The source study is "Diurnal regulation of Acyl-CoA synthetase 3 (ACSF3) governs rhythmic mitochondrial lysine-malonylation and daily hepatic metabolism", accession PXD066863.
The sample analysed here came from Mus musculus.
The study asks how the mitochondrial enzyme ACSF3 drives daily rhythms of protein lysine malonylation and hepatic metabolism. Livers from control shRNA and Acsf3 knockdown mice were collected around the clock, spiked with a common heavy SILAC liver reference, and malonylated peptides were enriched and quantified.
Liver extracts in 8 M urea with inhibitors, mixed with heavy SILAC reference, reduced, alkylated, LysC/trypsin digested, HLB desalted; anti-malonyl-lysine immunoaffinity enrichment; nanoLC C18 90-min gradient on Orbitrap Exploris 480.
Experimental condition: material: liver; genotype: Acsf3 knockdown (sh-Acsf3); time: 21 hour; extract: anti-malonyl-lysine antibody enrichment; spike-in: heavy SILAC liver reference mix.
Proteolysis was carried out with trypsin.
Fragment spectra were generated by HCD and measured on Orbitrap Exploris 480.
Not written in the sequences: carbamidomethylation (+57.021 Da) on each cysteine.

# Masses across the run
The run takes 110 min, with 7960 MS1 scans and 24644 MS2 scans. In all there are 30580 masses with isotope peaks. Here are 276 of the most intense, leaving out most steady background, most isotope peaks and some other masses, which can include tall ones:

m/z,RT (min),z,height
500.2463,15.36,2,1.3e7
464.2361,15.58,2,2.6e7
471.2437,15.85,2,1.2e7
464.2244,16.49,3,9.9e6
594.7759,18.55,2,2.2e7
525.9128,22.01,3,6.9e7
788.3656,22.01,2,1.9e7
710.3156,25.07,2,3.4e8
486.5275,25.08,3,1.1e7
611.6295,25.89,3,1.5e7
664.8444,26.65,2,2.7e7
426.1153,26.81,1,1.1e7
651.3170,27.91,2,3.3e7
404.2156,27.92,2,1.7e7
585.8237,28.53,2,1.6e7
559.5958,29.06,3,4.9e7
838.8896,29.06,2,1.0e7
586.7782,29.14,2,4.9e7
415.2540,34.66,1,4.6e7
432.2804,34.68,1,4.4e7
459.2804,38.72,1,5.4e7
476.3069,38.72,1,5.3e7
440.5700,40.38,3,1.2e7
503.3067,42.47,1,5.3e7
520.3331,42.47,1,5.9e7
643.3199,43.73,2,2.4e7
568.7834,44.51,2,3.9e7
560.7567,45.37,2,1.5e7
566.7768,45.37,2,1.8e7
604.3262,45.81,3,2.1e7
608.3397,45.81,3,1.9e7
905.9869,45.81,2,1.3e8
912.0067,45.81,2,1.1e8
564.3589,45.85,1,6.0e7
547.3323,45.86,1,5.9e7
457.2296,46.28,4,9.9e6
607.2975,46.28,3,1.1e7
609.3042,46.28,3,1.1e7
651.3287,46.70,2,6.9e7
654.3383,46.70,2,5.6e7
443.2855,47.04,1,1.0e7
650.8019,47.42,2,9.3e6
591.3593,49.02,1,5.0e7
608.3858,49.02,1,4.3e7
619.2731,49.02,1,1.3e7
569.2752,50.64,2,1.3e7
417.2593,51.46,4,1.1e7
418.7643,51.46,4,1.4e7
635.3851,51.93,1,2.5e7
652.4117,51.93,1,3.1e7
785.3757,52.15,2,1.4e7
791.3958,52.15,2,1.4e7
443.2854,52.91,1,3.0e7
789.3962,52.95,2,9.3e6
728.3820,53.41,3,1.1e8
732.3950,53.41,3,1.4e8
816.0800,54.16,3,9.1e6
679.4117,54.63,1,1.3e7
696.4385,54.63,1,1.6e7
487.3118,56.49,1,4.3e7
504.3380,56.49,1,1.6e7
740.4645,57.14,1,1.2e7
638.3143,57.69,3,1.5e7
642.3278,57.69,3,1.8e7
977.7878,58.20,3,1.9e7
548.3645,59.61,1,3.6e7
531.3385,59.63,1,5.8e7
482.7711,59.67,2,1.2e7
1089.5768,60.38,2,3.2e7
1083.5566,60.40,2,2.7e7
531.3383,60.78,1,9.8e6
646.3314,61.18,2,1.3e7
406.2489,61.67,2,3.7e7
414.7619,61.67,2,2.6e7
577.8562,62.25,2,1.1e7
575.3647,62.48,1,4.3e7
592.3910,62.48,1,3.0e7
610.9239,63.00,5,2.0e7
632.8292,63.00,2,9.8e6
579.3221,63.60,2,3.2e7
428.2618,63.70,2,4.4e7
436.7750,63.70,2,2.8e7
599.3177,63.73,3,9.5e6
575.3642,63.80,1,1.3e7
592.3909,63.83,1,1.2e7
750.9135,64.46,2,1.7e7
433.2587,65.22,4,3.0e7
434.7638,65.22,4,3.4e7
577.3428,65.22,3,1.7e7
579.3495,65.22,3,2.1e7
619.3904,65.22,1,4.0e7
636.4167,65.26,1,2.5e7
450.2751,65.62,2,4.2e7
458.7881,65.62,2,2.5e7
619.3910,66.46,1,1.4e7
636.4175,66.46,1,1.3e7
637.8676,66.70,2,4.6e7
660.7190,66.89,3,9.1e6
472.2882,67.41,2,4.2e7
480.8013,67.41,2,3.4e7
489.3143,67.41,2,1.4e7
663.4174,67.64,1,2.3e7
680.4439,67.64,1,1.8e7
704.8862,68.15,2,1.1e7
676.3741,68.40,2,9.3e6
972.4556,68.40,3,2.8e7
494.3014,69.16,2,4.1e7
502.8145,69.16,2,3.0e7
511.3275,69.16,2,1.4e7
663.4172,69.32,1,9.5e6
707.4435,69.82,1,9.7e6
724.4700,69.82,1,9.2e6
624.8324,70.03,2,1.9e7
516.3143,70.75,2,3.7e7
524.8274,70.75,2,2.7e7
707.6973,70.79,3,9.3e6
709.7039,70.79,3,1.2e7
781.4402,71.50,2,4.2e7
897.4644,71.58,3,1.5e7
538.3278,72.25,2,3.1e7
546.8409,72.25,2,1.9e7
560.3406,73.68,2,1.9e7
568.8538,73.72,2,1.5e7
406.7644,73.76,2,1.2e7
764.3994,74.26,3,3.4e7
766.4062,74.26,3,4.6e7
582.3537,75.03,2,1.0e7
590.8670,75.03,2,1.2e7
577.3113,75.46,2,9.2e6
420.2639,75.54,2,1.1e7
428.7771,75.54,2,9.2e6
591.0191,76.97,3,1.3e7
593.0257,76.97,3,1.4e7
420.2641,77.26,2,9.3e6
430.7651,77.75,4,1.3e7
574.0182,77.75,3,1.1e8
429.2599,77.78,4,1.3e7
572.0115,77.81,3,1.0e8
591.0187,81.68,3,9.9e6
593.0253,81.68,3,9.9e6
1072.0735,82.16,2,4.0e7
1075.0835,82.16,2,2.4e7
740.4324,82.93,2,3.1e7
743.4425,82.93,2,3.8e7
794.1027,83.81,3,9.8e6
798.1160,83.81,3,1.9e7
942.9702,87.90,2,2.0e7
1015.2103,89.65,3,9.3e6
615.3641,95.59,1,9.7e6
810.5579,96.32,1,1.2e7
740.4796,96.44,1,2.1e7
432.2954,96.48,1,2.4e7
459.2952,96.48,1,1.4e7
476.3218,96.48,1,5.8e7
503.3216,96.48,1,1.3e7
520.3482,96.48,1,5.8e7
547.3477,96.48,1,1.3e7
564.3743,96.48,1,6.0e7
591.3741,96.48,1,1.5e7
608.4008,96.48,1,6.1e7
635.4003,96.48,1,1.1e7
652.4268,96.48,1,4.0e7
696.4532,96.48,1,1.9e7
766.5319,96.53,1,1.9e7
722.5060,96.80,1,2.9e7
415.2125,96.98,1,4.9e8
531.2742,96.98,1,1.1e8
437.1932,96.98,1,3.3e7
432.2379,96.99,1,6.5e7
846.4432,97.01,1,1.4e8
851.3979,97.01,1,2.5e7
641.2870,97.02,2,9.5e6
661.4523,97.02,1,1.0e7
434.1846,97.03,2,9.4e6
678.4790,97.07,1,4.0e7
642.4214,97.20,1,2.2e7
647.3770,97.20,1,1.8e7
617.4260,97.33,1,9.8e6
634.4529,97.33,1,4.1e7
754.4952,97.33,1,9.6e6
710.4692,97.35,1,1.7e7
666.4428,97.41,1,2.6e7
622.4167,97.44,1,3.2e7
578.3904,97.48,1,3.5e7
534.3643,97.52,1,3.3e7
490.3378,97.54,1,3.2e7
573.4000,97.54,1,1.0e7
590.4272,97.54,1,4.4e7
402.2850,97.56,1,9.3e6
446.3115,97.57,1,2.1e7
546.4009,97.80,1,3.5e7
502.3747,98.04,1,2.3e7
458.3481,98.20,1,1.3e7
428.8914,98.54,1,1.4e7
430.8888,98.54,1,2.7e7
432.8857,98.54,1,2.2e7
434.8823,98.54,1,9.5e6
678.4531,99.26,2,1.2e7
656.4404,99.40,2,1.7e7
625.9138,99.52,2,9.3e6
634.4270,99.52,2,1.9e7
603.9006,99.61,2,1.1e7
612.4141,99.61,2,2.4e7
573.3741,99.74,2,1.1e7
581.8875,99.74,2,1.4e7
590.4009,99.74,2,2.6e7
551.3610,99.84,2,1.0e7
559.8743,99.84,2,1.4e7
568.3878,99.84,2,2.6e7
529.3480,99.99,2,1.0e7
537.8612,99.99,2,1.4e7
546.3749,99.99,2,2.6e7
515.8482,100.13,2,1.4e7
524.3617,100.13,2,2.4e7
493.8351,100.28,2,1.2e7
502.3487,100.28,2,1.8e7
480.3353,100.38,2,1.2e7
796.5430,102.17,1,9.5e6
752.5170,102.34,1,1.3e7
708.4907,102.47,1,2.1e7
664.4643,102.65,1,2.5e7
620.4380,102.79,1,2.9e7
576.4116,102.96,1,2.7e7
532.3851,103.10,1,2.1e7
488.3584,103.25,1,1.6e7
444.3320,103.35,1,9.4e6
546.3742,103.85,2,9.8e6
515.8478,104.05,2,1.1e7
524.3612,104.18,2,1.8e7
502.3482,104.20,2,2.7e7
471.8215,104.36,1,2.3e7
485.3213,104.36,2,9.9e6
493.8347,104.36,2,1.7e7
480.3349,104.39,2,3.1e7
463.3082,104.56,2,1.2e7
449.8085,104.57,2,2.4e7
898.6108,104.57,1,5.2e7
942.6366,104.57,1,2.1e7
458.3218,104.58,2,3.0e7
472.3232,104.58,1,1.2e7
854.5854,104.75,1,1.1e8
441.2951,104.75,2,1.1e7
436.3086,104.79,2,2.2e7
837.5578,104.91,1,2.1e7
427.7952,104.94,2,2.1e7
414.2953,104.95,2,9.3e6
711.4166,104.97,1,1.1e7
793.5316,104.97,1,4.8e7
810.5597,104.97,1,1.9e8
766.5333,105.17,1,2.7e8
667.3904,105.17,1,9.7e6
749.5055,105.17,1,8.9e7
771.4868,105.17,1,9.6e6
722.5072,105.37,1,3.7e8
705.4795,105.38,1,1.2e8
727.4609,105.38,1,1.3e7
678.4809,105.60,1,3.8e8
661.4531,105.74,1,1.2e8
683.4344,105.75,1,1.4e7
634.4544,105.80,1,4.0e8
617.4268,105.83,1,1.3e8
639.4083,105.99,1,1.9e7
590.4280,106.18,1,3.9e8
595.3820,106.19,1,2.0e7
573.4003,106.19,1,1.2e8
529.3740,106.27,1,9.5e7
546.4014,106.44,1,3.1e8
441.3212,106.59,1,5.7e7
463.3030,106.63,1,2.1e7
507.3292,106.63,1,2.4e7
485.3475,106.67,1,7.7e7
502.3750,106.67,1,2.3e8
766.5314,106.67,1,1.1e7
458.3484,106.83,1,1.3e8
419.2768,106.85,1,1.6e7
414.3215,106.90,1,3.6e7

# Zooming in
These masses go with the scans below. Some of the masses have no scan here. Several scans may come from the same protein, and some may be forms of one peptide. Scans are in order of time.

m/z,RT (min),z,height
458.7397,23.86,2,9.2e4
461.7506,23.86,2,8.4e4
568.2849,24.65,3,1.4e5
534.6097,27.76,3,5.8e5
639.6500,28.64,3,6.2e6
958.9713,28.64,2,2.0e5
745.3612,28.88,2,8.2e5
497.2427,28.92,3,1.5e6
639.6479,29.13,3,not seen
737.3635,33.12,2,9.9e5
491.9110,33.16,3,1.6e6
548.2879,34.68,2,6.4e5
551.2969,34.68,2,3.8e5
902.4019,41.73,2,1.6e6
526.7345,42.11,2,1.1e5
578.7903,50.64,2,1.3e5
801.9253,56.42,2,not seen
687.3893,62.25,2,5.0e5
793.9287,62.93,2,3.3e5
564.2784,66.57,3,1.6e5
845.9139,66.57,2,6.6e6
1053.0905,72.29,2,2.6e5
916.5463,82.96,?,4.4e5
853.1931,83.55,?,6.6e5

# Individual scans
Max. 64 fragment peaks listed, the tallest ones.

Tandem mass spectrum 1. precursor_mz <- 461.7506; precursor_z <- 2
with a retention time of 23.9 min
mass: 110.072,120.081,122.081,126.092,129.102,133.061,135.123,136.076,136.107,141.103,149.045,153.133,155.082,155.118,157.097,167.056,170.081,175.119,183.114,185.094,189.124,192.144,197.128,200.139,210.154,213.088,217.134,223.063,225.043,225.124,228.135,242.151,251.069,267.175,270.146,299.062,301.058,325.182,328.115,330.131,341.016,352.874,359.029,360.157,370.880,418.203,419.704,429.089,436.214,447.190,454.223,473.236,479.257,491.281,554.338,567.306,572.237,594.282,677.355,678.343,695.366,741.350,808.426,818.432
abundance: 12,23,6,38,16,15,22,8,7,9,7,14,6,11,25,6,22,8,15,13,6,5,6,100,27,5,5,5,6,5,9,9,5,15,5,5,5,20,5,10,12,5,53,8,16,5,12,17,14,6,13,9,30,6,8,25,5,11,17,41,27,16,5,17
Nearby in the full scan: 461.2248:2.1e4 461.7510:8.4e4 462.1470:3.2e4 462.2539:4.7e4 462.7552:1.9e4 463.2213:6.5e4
Top hit: NIQLEDGK[Label:13C(6)] [almost certain]
Source protein: Cytosolic 10-formyltetrahydrofolate dehydrogenase (Aldh1l1, Q8R0Y6)
Peak identities:
135.12,y1-H2O
136.11,y1-NH3
153.13,y1
192.14,y2-H2O
200.14,a2
210.15,y2
228.14,b2
325.18,y3
436.21,y4-H2O
454.22,y4
567.31,y5
677.36,y6-H2O
678.34,y6-NH3
695.37,y6

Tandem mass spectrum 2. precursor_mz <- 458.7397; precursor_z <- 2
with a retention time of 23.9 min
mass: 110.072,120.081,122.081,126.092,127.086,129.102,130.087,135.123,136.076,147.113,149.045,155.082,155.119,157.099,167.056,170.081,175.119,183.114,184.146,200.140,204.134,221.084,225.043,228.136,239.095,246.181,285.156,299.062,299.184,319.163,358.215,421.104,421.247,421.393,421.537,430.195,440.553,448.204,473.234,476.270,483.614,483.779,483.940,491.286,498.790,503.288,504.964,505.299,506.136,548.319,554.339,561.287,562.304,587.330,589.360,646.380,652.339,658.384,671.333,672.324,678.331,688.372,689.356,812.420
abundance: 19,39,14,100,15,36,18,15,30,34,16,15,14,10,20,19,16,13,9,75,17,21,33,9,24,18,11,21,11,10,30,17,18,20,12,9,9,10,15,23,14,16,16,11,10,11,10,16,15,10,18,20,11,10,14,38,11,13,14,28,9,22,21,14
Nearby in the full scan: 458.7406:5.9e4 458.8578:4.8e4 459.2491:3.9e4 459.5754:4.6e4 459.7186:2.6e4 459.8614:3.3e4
Against scan 1, this peptide measures about 6.02 Da lighter. The peaks in common include that scan's b2. Shifted by that mass: scan 1's y1 to 147.11, y2 to 204.13, y3 to 319.16, y4 to 448.20, y5 to 561.29.
Top hit: NIQLEDGK [almost certain]
Source protein: Cytosolic 10-formyltetrahydrofolate dehydrogenase (Aldh1l1, Q8R0Y6)
Peak identities:
129.10,y1-H2O
130.09,y1-NH3
147.11,y1
200.14,a2
204.13,y2
228.14,b2
319.16,y3
430.20,y4-H2O
448.20,y4
561.29,y5
671.33,y6-H2O
672.32,y6-NH3
689.36,y6

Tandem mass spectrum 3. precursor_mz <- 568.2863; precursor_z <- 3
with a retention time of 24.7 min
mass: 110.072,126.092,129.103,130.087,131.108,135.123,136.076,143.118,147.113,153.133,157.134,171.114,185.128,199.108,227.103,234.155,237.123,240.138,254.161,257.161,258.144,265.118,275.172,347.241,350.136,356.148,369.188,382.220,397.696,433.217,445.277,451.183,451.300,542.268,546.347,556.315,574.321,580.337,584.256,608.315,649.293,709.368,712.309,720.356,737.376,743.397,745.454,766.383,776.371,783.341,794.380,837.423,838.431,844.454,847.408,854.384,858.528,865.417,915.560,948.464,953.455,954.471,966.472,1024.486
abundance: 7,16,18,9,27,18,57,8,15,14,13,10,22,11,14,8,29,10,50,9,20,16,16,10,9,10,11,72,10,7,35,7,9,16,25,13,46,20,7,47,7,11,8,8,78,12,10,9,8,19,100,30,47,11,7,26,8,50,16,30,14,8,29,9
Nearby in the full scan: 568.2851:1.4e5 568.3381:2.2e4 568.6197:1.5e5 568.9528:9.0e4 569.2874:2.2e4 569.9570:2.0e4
Top hit: RPQPEEGATYEGIQK [almost certain]
Source protein: Cytosolic 10-formyltetrahydrofolate dehydrogenase (Aldh1l1, Q8R0Y6)
Peak identities:
129.10,y1-H2O
130.09,y1-NH3
136.08,Y immonium
143.12,int(GI-CO)
147.11,y1
171.11,int(GI)
199.11,int(PE-CO)
227.10,int(PE)
237.12,int(TY-CO)
240.14,b4++
254.16,b2
257.16,y2-H2O
258.14,y2-NH3
265.12,int(TY)
275.17,y2
350.14,int(YEG)
356.15,int(PEE)
382.22,b3
397.70,b7++
433.22,b8++
445.28,y4
451.18,int(TYEG)
556.32,y5-H2O
574.32,y5
608.32,b5
649.29,b12-H2O++
720.36,y6-NH3
766.38,a7
776.37,b7-H2O
794.38,b7
837.42,a8
838.43,y7
847.41,b8-H2O
865.42,b8
966.47,b9

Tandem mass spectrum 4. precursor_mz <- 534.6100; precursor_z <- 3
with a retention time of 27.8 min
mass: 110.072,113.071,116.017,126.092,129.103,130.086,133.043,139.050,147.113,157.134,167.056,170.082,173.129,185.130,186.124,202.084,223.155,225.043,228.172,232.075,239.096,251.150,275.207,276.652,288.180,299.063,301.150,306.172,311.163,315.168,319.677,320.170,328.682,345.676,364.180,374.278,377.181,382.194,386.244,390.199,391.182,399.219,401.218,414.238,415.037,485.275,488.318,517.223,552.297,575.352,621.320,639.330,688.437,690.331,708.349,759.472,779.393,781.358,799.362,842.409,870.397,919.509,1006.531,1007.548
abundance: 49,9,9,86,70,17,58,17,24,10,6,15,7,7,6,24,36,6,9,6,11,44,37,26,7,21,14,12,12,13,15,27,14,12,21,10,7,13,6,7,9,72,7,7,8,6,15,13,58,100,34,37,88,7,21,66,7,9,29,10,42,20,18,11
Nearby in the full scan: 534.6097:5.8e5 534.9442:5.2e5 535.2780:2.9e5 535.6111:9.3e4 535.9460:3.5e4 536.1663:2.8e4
Top hit: HIMK[Malonyl]SCALSNVKK [almost certain]
Source protein: Cytosolic 10-formyltetrahydrofolate dehydrogenase (Aldh1l1, Q8R0Y6)
Peak identities:
110.07,H immonium
129.10,y1-H2O
130.09,y1-NH3
133.04,C(cam) immonium
147.11,y1
223.16,a2
251.15,b2
275.21,y2
288.18,y5++
301.15,int(SNV)
315.17,int(LSN)
364.18,b3-H2O
374.28,y3
382.19,b3
414.24,int(LSNV)
488.32,y4
575.35,y5
688.44,y6
759.47,y7
919.51,y8
1006.53,y9

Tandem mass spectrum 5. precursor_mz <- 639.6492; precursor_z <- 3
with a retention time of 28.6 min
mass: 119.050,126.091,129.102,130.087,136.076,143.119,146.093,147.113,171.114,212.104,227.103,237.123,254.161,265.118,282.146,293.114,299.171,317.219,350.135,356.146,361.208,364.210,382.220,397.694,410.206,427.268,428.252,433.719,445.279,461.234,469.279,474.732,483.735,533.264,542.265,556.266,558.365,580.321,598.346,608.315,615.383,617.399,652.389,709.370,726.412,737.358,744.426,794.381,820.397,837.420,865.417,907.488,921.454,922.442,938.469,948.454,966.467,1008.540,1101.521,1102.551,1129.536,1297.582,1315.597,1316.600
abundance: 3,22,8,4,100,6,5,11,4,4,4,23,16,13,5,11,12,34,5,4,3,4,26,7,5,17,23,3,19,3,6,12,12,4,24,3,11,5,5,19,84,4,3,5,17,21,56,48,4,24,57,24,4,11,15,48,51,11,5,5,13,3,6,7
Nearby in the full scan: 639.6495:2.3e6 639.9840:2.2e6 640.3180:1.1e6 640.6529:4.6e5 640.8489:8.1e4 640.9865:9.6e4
Compared with scan 3, this peptide measures about 214.09 Da heavier. Shared peaks include that scan's b2, b3, b5, b7, b7++, b8, b9 and y1.
Top hit: RPQPEEGATYEGIQK[Malonyl]K [almost certain]
Source protein: Cytosolic 10-formyltetrahydrofolate dehydrogenase (Aldh1l1, Q8R0Y6)
Peak identities:
129.10,y1-H2O
130.09,y1-NH3
136.08,Y immonium
143.12,int(GI-CO)
147.11,y1
171.11,int(GI)
227.10,int(PE)
237.12,int(TY-CO)
254.16,b2
265.12,int(TY)
293.11,int(YE)
299.17,int(GIQ)
350.14,int(YEG)
356.15,int(PEE)
361.21,y2
364.21,b3-H2O
382.22,b3
397.69,b7++
474.73,b9-H2O++
483.74,b9++
556.27,b10-H2O++
580.32,a5
608.32,b5
737.36,b6
794.38,b7
837.42,a8
865.42,b8
938.47,a9
948.45,b9-H2O
966.47,b9
1129.54,b10
1297.58,b12-H2O
1315.60,b12
1316.60,b12 isotope

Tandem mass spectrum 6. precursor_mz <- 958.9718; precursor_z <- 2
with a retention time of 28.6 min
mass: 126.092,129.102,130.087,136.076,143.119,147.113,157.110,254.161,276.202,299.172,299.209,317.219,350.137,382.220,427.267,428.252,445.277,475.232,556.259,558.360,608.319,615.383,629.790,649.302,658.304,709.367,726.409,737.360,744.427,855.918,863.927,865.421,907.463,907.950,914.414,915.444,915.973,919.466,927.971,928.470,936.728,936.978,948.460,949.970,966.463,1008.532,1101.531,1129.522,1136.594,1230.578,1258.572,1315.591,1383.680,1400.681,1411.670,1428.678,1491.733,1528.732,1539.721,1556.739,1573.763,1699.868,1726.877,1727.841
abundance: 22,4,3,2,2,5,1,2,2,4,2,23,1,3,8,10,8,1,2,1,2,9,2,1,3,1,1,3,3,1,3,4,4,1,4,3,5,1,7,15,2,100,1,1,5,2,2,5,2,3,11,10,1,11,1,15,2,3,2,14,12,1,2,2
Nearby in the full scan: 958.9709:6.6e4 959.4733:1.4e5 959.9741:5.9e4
The same neutral mass as scan 5, at another charge and at about the same time. The peaks in common include that scan's b3, b5, b6, b8, b9, b10, b12 and y1.
Top hit: RPQPEEGATYEGIQK[Malonyl]K [almost certain]
Source protein: Cytosolic 10-formyltetrahydrofolate dehydrogenase (Aldh1l1, Q8R0Y6)
Peak identities:
129.10,y1-H2O
130.09,y1-NH3
136.08,Y immonium
147.11,y1
254.16,b2
299.17,int(GIQ)
350.14,int(YEG)
382.22,b3
556.26,b10-H2O++
608.32,b5
629.79,b11++
649.30,b12-H2O++
658.30,b12++
709.37,a6
737.36,b6
865.42,b8
948.46,b9-H2O
949.97,precursor-H2O++
966.46,b9
1101.53,a10
1129.52,b10
1230.58,a11
1258.57,b11
1315.59,b12
1400.68,a13
1428.68,b13
1539.72,b14-NH3
1556.74,b14

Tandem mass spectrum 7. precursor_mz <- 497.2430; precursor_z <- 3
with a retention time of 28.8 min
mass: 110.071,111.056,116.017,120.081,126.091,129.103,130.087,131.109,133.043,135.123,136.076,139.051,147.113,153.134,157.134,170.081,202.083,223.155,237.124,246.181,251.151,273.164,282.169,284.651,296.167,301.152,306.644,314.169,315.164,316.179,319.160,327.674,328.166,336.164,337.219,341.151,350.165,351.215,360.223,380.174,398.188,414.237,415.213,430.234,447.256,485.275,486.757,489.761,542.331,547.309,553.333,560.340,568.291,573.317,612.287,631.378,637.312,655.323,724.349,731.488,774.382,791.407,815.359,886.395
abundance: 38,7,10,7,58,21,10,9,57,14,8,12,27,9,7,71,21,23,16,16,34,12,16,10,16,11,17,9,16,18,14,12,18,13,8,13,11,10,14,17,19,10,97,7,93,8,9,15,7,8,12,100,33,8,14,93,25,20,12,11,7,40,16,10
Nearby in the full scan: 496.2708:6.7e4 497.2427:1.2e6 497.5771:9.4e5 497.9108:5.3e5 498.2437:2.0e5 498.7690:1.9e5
Top hit: HIM[Oxidation]K[Malonyl]SCALSNVK [almost certain]
Source protein: Cytosolic 10-formyltetrahydrofolate dehydrogenase (Aldh1l1, Q8R0Y6)
Peak identities:
110.07,H immonium
129.10,y1-H2O
130.09,y1-NH3
133.04,C(cam) immonium
147.11,y1
202.08,int(SN)
223.16,a2
246.18,y2
251.15,b2
301.15,int(SNV)
306.64,b4++
315.16,int(LSN)
341.15,b5-H2O++
350.17,b5++
360.22,y3
380.17,b3-H2O
398.19,b3
414.24,int(LSNV)
430.23,y4-NH3
447.26,y4
542.33,y5-H2O
560.34,y5
612.29,b4
631.38,y6
774.38,y7-NH3
791.41,y7

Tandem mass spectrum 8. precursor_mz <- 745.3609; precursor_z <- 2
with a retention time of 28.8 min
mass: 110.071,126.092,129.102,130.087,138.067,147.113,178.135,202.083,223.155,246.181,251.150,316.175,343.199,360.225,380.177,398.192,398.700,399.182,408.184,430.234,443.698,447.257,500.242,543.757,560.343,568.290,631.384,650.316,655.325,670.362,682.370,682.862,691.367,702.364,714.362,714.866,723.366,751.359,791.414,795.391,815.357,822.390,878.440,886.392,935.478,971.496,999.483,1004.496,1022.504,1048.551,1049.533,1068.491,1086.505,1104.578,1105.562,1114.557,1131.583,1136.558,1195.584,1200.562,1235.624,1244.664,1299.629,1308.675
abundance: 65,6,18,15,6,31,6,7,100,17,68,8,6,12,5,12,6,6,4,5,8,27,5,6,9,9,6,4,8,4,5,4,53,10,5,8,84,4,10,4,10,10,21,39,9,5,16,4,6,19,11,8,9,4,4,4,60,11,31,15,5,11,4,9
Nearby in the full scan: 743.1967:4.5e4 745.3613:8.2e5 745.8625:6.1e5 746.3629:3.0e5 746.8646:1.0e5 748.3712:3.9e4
The same neutral mass as scan 7, in a different charge state and at about the same time. The peaks in common include scan 7's b3, y1, y2, y3, y4, y5, y6 and y7.
Top hit: HIM[Oxidation]K[Malonyl]SCALSNVK [almost certain]
Source protein: Cytosolic 10-formyltetrahydrofolate dehydrogenase (Aldh1l1, Q8R0Y6)
Peak identities:
110.07,H immonium
129.10,y1-H2O
130.09,y1-NH3
147.11,y1
202.08,int(SN)
223.16,a2
246.18,y2
251.15,b2
343.20,y3-NH3
360.23,y3
380.18,b3-H2O
398.19,b3
430.23,y4-NH3
447.26,y4
560.34,y5
631.38,y6
791.41,y7
878.44,y8

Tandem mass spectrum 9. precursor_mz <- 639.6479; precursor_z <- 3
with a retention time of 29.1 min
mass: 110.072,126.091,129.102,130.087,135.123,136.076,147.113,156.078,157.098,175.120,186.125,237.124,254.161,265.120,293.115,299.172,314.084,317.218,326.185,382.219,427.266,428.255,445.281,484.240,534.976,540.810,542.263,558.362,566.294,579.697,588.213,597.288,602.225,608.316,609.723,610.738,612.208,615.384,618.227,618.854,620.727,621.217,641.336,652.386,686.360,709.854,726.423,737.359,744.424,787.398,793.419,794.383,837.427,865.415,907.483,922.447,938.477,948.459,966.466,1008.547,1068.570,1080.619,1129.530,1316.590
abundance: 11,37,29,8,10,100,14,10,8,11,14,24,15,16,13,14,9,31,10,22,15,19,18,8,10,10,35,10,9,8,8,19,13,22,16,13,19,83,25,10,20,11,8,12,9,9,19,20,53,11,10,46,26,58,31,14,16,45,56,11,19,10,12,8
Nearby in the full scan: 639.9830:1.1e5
Same precursor as scan 5. Shared peaks include scan 5's b3, b5, b6, b7, b8, b9, b10 and y1.
Top hit: RPQPEEGATYEGIQK[Malonyl]K [almost certain]
Source protein: Cytosolic 10-formyltetrahydrofolate dehydrogenase (Aldh1l1, Q8R0Y6)
Peak identities:
129.10,y1-H2O
130.09,y1-NH3
136.08,Y immonium
147.11,y1
254.16,b2
299.17,int(GIQ)
382.22,b3
608.32,b5
737.36,b6
794.38,b7
837.43,a8
865.42,b8
938.48,a9
948.46,b9-H2O
966.47,b9
1129.53,b10

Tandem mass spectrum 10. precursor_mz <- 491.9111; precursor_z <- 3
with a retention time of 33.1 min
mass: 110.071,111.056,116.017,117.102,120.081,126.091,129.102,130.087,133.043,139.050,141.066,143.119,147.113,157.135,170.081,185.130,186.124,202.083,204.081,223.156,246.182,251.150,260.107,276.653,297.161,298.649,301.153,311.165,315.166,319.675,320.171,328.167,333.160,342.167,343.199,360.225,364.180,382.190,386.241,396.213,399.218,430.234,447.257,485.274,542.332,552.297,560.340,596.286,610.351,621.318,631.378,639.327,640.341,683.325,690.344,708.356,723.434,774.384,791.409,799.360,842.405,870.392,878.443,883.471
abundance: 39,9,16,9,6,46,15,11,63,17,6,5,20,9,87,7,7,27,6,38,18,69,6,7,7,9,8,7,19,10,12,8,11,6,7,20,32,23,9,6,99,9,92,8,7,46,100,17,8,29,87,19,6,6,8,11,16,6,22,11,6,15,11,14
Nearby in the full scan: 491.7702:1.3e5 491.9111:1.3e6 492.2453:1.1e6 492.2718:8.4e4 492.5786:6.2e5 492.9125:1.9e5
Relative to scan 7, this peptide measures about 16.00 Da lighter. The peaks in common include that scan's b2, y1, y2, y3, y4, y5, y6 and y7. Shifted by that mass, divided by the ion's charge: that scan's b3 to 382.19, b4 to 596.29, b4++ to 298.65, b5++ to 342.17.
Top hit: HIMK[Malonyl]SCALSNVK [almost certain]
Source protein: Cytosolic 10-formyltetrahydrofolate dehydrogenase (Aldh1l1, Q8R0Y6)
Peak identities:
110.07,H immonium
129.10,y1-H2O
130.09,y1-NH3
133.04,C(cam) immonium
147.11,y1
157.14,int(AL-CO)
185.13,int(AL)
202.08,int(SN)
223.16,a2
246.18,y2
251.15,b2
298.65,b4++
301.15,int(SNV)
315.17,int(LSN)
333.16,b5-H2O++
342.17,b5++
343.20,y3-NH3
360.23,y3
364.18,b3-H2O
382.19,b3
396.21,y7++
430.23,y4-NH3
447.26,y4
542.33,y5-H2O
560.34,y5
596.29,b4
631.38,y6
683.33,b5
774.38,y7-NH3
791.41,y7
878.44,y8

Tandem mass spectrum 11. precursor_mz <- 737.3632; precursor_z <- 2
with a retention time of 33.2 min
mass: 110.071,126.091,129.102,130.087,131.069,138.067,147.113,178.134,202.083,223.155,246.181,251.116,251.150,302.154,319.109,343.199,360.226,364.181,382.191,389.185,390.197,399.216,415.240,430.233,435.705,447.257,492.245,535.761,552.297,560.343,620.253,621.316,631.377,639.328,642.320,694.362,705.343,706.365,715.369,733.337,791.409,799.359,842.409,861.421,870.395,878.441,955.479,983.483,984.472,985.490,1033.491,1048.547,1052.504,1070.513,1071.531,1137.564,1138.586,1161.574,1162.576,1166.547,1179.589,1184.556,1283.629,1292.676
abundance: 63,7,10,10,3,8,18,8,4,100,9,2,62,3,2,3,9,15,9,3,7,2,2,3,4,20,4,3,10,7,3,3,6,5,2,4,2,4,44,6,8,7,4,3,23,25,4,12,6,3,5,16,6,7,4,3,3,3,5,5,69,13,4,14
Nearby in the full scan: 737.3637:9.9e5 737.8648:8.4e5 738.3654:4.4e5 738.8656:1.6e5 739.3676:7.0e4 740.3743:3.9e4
The same neutral mass as scan 10, at another charge and at about the same time. The peaks in common include scan 10's y1, y2, y3, y4, y5, y6, y7 and y8.
Top hit: HIMK[Malonyl]SCALSNVK [almost certain]
Source protein: Cytosolic 10-formyltetrahydrofolate dehydrogenase (Aldh1l1, Q8R0Y6)
Peak identities:
110.07,H immonium
129.10,y1-H2O
130.09,y1-NH3
147.11,y1
202.08,int(SN)
223.16,a2
246.18,y2
251.15,b2
319.11,int(SCA)
343.20,y3-NH3
360.23,y3
364.18,b3-H2O
382.19,b3
430.23,y4-NH3
447.26,y4
560.34,y5
631.38,y6
791.41,y7
861.42,y8-NH3
878.44,y8

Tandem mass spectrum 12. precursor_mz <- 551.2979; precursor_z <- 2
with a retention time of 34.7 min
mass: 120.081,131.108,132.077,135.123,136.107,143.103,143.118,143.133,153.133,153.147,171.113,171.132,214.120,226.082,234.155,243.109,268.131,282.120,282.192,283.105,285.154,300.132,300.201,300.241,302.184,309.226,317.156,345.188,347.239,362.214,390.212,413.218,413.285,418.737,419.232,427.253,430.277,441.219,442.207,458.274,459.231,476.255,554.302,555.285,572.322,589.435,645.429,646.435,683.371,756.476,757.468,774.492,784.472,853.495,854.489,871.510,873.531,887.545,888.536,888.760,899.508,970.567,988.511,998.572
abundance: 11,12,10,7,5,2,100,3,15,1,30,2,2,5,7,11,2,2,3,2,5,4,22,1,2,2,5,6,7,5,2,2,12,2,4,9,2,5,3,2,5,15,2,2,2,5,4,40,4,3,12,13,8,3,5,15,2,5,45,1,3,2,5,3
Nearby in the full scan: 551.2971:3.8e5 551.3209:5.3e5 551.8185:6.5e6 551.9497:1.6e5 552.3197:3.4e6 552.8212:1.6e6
Top hit: IGFTGSTEVGK[Label:13C(6)] [almost certain]
Source protein: Cytosolic 10-formyltetrahydrofolate dehydrogenase (Aldh1l1, Q8R0Y6)
Peak identities:
120.08,F immonium
135.12,y1-H2O
136.11,y1-NH3
143.12,a2
153.13,y1
171.11,b2
309.23,y3
419.23,b4
476.26,b5
683.37,y7
988.51,y10

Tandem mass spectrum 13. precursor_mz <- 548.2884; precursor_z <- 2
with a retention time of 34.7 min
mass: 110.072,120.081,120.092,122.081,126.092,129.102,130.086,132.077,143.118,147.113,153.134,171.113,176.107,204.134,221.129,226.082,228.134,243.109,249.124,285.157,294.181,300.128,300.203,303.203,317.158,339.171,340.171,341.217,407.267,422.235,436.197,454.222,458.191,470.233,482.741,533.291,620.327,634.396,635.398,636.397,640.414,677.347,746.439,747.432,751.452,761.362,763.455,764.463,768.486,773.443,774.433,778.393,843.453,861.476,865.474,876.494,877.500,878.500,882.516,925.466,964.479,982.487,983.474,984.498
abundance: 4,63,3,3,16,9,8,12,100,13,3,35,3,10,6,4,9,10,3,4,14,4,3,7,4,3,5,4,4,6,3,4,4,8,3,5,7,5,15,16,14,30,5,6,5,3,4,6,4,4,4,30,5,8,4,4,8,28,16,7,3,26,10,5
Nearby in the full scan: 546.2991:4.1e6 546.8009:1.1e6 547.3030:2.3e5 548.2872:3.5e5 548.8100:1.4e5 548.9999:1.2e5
Relative to scan 12, the neutral mass is about 6.02 Da lighter. Recurring here: that scan's b2. Shifted by that mass: that scan's y1 to 147.11, y3 to 303.20, y7 to 677.35, y10 to 982.49.
Top hit: IGFTGSTEVGK [almost certain]
Source protein: Cytosolic 10-formyltetrahydrofolate dehydrogenase (Aldh1l1, Q8R0Y6)
Peak identities:
120.08,F immonium
129.10,y1-H2O
130.09,y1-NH3
143.12,a2
147.11,y1
171.11,b2
204.13,y2
221.13,int(FT-CO)
249.12,int(FT)
303.20,y3
482.74,y10-H2O++
533.29,y5
620.33,y6
677.35,y7
761.36,y8-NH3
778.39,y8
925.47,y9
964.48,y10-H2O
982.49,y10

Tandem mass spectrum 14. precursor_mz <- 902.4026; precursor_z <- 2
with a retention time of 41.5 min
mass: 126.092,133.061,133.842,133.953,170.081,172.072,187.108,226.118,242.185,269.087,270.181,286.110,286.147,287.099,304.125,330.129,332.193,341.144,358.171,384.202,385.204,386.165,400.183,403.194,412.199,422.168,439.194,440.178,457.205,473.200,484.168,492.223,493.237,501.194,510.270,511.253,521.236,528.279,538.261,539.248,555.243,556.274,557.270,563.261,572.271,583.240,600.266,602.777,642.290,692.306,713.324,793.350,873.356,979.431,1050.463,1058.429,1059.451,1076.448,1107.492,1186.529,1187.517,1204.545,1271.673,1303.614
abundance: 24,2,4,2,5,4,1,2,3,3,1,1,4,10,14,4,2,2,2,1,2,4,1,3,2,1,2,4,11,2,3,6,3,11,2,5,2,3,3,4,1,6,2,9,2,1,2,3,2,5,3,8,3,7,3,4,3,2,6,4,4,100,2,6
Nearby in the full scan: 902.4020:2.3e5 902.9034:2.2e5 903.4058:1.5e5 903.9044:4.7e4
Top hit: GNDK[Malonyl]VPGAWTEACGQK [almost certain]
Source protein: Cytosolic 10-formyltetrahydrofolate dehydrogenase (Aldh1l1, Q8R0Y6)
Peak identities:
172.07,b2
226.12,int(PGA)
269.09,b3-H2O
287.10,b3
330.13,int(DK[Malonyl])
332.19,y3
412.20,int(PGAW)
473.20,a4
484.17,b4-NH3
492.22,y4
501.19,b4
563.26,y5
572.27,a5
583.24,b5-NH3
600.27,b5
602.78,y11++
642.29,int(PGAWTE)
692.31,y6
793.35,y7
979.43,y8
1050.46,y9
1107.49,y10
1186.53,y11-H2O
1187.52,y11-NH3
1204.55,y11
1303.61,y12

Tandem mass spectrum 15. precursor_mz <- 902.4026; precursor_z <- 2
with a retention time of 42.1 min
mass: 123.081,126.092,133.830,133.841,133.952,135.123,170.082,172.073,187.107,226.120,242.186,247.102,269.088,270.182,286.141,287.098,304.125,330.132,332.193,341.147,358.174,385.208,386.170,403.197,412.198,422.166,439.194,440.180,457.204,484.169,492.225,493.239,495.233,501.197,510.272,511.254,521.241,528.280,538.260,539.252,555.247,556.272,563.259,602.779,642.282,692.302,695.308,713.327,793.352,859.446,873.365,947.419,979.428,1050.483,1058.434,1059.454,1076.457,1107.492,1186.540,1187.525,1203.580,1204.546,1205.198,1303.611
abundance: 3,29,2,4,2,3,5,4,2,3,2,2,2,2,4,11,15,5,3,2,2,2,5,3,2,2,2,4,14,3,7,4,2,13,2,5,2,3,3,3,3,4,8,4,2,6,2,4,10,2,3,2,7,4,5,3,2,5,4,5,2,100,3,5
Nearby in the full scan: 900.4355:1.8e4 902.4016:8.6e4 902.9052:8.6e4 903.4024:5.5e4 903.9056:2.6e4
The same precursor as scan 14. Recurring here: scan 14's y6, y7, y8, y9, y10, y11, y11++ and y12.
Top hit: GNDK[Malonyl]VPGAWTEACGQK [almost certain]
Source protein: Cytosolic 10-formyltetrahydrofolate dehydrogenase (Aldh1l1, Q8R0Y6)
Peak identities:
172.07,b2
226.12,int(PGA)
269.09,b3-H2O
287.10,b3
330.13,int(DK[Malonyl])
332.19,y3
412.20,int(PGAW)
484.17,b4-NH3
492.23,y4
501.20,b4
563.26,y5
602.78,y11++
692.30,y6
793.35,y7
979.43,y8
1050.48,y9
1107.49,y10
1186.54,y11-H2O
1187.53,y11-NH3
1204.55,y11
1303.61,y12

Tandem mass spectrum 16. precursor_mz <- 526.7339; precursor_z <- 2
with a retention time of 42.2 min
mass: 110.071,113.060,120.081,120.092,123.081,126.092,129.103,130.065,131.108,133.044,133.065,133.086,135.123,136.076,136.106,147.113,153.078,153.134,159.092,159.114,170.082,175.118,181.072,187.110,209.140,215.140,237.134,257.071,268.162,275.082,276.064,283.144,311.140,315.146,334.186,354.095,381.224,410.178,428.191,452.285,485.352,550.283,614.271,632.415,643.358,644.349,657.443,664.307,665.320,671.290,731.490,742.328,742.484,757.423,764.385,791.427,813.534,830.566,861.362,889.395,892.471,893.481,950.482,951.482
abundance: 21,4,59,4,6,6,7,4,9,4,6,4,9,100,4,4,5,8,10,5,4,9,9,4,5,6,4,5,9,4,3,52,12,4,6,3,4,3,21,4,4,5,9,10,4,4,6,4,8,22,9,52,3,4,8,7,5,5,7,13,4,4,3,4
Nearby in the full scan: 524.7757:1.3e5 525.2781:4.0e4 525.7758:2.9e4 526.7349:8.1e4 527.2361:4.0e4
Top hit: YFAGWCDK[Label:13C(6)] [almost certain]
Source protein: Cytosolic 10-formyltetrahydrofolate dehydrogenase (Aldh1l1, Q8R0Y6) (or a close relative)
Peak identities:
120.08,F immonium
133.04,C(cam) immonium
135.12,y1-H2O
136.08,Y immonium
136.11,y1-NH3
153.13,y1
159.09,W immonium
268.16,y2
276.06,int(CD)
283.14,a2
311.14,b2
315.15,int(AGW)
410.18,y3-H2O
428.19,y3
614.27,y4
671.29,y5
742.33,y6
889.40,y7

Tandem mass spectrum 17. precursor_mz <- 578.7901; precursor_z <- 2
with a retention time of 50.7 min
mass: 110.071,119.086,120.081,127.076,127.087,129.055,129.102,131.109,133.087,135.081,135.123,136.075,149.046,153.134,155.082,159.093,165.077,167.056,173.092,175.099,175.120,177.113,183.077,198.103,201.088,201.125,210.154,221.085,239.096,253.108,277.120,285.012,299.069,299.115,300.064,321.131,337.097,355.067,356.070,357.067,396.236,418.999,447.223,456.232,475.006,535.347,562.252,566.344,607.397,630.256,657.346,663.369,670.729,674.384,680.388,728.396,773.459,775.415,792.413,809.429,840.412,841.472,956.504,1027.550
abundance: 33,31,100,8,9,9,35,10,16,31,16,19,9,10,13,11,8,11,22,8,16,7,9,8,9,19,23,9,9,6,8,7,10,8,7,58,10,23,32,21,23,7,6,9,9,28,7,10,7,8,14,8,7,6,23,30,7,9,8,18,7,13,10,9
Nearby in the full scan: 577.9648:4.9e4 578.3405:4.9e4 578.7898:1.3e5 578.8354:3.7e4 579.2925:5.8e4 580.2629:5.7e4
Top hit: EAFENGLWGK[Label:13C(6)] [almost certain]
Source protein: Cytosolic 10-formyltetrahydrofolate dehydrogenase (Aldh1l1, Q8R0Y6)
Peak identities:
120.08,F immonium
135.12,y1-H2O
153.13,y1
159.09,W immonium
173.09,a2
183.08,b2-H2O
201.09,b2
210.15,y2
396.24,y3
566.34,y5
630.26,b6-H2O
663.37,y6-NH3
680.39,y6
792.41,y7-NH3
809.43,y7
956.50,y8
1027.55,y9

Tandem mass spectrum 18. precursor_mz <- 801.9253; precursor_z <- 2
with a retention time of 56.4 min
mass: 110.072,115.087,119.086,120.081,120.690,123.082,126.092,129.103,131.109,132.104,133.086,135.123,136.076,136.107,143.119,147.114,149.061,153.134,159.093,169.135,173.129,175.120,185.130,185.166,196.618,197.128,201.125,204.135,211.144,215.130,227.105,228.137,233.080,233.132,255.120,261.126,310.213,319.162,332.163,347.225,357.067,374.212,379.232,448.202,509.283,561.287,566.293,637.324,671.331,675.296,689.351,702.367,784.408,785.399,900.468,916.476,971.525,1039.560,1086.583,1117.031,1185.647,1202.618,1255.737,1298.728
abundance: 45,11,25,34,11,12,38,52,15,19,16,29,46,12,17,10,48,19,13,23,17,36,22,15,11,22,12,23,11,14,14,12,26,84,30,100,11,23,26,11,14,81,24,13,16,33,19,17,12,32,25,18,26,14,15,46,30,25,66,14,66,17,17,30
Compared with scan 2, this peptide measures about 686.37 Da heavier. Recurring here: scan 2's y1, y2, y3, y4, y5 and y6.
Top hit: M[Oxidation]LLVK[Malonyl]NIQLEDGK [almost certain]
Source protein: Cytosolic 10-formyltetrahydrofolate dehydrogenase (Aldh1l1, Q8R0Y6)
Peak identities:
129.10,y1-H2O
147.11,y1
197.13,b2-CH4SO
204.14,y2
233.13,a2
261.13,b2
310.21,b3-CH4SO
319.16,y3
374.21,b3
448.20,y4
561.29,y5
671.33,y6-H2O
689.35,y6
784.41,y7-H2O
785.40,y7-NH3
916.48,y8

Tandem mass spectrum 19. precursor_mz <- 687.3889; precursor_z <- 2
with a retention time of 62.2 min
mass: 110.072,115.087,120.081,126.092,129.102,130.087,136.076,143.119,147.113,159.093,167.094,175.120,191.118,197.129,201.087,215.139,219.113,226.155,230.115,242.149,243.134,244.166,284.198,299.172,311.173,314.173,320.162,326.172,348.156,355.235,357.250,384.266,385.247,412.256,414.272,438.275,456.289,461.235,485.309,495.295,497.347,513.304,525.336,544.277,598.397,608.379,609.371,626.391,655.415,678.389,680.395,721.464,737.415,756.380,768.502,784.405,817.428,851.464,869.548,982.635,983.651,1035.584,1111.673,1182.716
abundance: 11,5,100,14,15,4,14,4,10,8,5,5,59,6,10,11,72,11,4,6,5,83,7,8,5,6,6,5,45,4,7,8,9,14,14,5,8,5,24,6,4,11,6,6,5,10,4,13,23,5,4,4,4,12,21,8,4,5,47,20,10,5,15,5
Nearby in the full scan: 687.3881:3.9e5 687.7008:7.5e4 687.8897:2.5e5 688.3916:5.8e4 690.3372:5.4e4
Top hit: FAELTLK[Malonyl]AGIPK [almost certain]
Source protein: Cytosolic 10-formyltetrahydrofolate dehydrogenase (Aldh1l1, Q8R0Y6)
Peak identities:
120.08,F immonium
129.10,y1-H2O
130.09,y1-NH3
147.11,y1
191.12,a2
197.13,int(LT-H2O)
201.09,int(AE)
215.14,int(LT)
219.11,b2
226.16,y2-H2O
242.15,int(AGI)
243.13,int(EL)
244.17,y2
314.17,int(AEL)
320.16,a3
348.16,b3
357.25,y3
414.27,y4
461.24,b4
485.31,y5
544.28,b5-H2O
678.39,precursor-H2O++

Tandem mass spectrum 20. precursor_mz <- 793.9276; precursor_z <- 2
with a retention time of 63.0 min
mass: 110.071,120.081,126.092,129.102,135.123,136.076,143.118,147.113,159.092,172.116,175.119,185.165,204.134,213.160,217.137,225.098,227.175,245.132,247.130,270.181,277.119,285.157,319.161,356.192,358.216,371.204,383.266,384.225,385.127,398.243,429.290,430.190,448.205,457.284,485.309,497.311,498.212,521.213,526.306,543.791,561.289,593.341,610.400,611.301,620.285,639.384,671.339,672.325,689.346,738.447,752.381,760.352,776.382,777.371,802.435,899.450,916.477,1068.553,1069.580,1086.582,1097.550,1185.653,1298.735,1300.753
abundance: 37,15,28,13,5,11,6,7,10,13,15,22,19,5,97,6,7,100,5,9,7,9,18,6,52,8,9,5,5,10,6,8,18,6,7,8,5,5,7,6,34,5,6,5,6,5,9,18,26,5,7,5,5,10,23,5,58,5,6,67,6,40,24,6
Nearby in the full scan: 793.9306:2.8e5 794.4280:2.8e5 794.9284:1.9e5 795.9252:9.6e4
Against scan 18, this peptide measures about 16.00 Da lighter. Recurring here: that scan's y1, y2, y3, y4, y5, y6 and y8. Shifted by that mass: that scan's b2 to 245.13, b3 to 358.22.
Top hit: MLLVK[Malonyl]NIQLEDGK [almost certain]
Source protein: Cytosolic 10-formyltetrahydrofolate dehydrogenase (Aldh1l1, Q8R0Y6)
Peak identities:
129.10,y1-H2O
147.11,y1
185.17,int(LV-CO)
204.13,y2
213.16,int(LV)
217.14,a2
227.18,int(LL)
245.13,b2
319.16,y3
356.19,int(NIQ)
358.22,b3
429.29,a4
430.19,y4-H2O
448.21,y4
457.28,b4
561.29,y5
671.34,y6-H2O
672.33,y6-NH3
689.35,y6
802.44,y7
899.45,y8-NH3
916.48,y8

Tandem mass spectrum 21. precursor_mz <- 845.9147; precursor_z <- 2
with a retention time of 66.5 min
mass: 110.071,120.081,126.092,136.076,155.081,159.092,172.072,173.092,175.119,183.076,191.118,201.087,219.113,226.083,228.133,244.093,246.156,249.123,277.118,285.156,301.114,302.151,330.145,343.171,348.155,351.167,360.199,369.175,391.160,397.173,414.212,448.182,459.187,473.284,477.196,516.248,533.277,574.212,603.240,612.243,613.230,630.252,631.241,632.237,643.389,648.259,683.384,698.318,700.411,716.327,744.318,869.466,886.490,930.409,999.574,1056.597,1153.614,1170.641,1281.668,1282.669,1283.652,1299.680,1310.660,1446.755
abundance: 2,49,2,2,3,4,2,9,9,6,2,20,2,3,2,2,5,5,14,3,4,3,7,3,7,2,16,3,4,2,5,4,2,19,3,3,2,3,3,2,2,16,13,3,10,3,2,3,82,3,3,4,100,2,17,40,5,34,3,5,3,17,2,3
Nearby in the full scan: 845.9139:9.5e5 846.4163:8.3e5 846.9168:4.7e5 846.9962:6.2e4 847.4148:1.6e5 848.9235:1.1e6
Top hit: EAFENGLWGK[Malonyl]INAR [almost certain]
Source protein: Cytosolic 10-formyltetrahydrofolate dehydrogenase (Aldh1l1, Q8R0Y6)
Peak identities:
120.08,F immonium
159.09,W immonium
173.09,a2
175.12,y1
183.08,b2-H2O
201.09,b2
246.16,y2
285.16,int(NGL)
301.11,int(ENG)
330.15,b3-H2O
343.17,y3-NH3
348.16,b3
360.20,y3
391.16,int(FEN)
414.21,int(GLWG)
448.18,int(FENG)
459.19,b4-H2O
473.28,y4
477.20,b4
574.21,b5-NH3
630.25,b6-H2O
631.24,b6-NH3
648.26,b6
744.32,b7-NH3

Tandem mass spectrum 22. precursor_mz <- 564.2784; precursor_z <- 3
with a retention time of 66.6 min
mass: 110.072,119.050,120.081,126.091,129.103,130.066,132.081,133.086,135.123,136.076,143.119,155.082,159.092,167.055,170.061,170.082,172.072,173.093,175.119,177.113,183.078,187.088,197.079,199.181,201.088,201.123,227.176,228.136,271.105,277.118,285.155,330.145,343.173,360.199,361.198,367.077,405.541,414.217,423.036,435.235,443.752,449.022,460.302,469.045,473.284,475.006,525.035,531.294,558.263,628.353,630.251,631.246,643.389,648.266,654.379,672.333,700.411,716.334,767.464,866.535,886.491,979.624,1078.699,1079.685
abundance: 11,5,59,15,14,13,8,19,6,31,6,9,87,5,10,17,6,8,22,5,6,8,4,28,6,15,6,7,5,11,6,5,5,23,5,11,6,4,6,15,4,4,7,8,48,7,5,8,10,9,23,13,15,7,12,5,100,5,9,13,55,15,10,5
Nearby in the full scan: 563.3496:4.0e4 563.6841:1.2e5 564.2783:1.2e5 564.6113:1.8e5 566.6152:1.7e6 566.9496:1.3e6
Same neutral mass as scan 21, in a different charge state and at about the same time. Recurring here: scan 21's b2, b6, y1, y3 and y4.
Top hit: EAFENGLWGK[Malonyl]INAR [highly likely]
Source protein: Cytosolic 10-formyltetrahydrofolate dehydrogenase (Aldh1l1, Q8R0Y6)
Peak identities:
120.08,F immonium
159.09,W immonium
173.09,a2
175.12,y1
183.08,b2-H2O
201.09,b2
285.16,int(NGL)
330.15,b3-H2O
343.17,y3-NH3
360.20,y3
414.22,int(GLWG)
473.28,y4
630.25,b6-H2O
631.25,b6-NH3
648.27,b6
672.33,y11++

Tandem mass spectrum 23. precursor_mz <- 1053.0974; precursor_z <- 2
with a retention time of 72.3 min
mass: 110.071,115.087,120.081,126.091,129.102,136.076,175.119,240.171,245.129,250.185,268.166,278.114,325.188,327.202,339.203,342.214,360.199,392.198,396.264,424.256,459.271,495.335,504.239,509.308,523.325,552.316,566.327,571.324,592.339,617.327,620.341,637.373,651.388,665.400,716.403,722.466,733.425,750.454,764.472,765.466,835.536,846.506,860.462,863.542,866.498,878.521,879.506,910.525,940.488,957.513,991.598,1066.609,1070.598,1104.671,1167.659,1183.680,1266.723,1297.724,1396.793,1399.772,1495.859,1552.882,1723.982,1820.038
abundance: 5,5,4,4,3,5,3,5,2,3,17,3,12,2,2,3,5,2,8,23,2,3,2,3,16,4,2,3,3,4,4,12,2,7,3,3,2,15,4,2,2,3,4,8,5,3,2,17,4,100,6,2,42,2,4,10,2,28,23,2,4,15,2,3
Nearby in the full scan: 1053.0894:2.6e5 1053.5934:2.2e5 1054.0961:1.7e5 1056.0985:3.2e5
Top hit: AGIPK[Malonyl]GVVNILPGSGSLVGQR [highly likely]
Source protein: Cytosolic 10-formyltetrahydrofolate dehydrogenase (Aldh1l1, Q8R0Y6)
Peak identities:
175.12,y1
268.17,int(GIP)
327.20,int(VNI)
339.20,b4
360.20,y3
459.27,y4
566.33,b11-NH3++
592.34,y12++
716.40,y7
860.46,y9
940.49,y10-NH3
957.51,y10
1070.60,y11
1183.68,y12
1297.72,y13
1396.79,y14
1495.86,y15
1552.88,y16

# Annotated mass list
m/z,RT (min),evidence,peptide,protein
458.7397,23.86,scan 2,NIQLEDGK,Aldh1l1
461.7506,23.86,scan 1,NIQLEDGK[Label:13C(6)],Aldh1l1
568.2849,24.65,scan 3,RPQPEEGATYEGIQK,Aldh1l1
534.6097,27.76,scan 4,HIMK[Malonyl]SCALSNVKK,Aldh1l1
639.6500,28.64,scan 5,RPQPEEGATYEGIQK[Malonyl]K,Aldh1l1
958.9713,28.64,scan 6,RPQPEEGATYEGIQK[Malonyl]K,Aldh1l1
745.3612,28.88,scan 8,HIM[Oxidation]K[Malonyl]SCALSNVK,Aldh1l1
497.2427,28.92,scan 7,HIM[Oxidation]K[Malonyl]SCALSNVK,Aldh1l1
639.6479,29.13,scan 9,RPQPEEGATYEGIQK[Malonyl]K,Aldh1l1
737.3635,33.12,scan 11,HIMK[Malonyl]SCALSNVK,Aldh1l1
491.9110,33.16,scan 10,HIMK[Malonyl]SCALSNVK,Aldh1l1
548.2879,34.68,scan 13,IGFTGSTEVGK,Aldh1l1
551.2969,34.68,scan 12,IGFTGSTEVGK[Label:13C(6)],Aldh1l1
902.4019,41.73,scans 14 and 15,GNDK[Malonyl]VPGAWTEACGQK,Aldh1l1
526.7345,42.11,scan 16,YFAGWCDK[Label:13C(6)],Aldh1l1 (or a close relative)
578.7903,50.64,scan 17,EAFENGLWGK[Label:13C(6)],Aldh1l1
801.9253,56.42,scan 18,M[Oxidation]LLVK[Malonyl]NIQLEDGK,Aldh1l1
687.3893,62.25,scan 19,FAELTLK[Malonyl]AGIPK,Aldh1l1
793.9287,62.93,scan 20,MLLVK[Malonyl]NIQLEDGK,Aldh1l1
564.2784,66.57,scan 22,EAFENGLWGK[Malonyl]INAR,Aldh1l1
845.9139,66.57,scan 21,EAFENGLWGK[Malonyl]INAR,Aldh1l1
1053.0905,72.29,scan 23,AGIPK[Malonyl]GVVNILPGSGSLVGQR,Aldh1l1
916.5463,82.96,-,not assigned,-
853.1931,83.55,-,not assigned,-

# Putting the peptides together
- Scans 1, 2, 3, 4, 5, 6, 7, 8, 9, 10, 11, 12, 13, 14, 15, 16, 17, 18, 19, 20, 21, 22 and 23: 13 peptides of Cytosolic 10-formyltetrahydrofolate dehydrogenase (Aldh1l1, Q8R0Y6). These scans cover residues 191-206, 226-241, 286-298, 470-483, 532-539, 609-636 and 646-669 of its 902 residues. 1 of the peptides could also come from a close relative.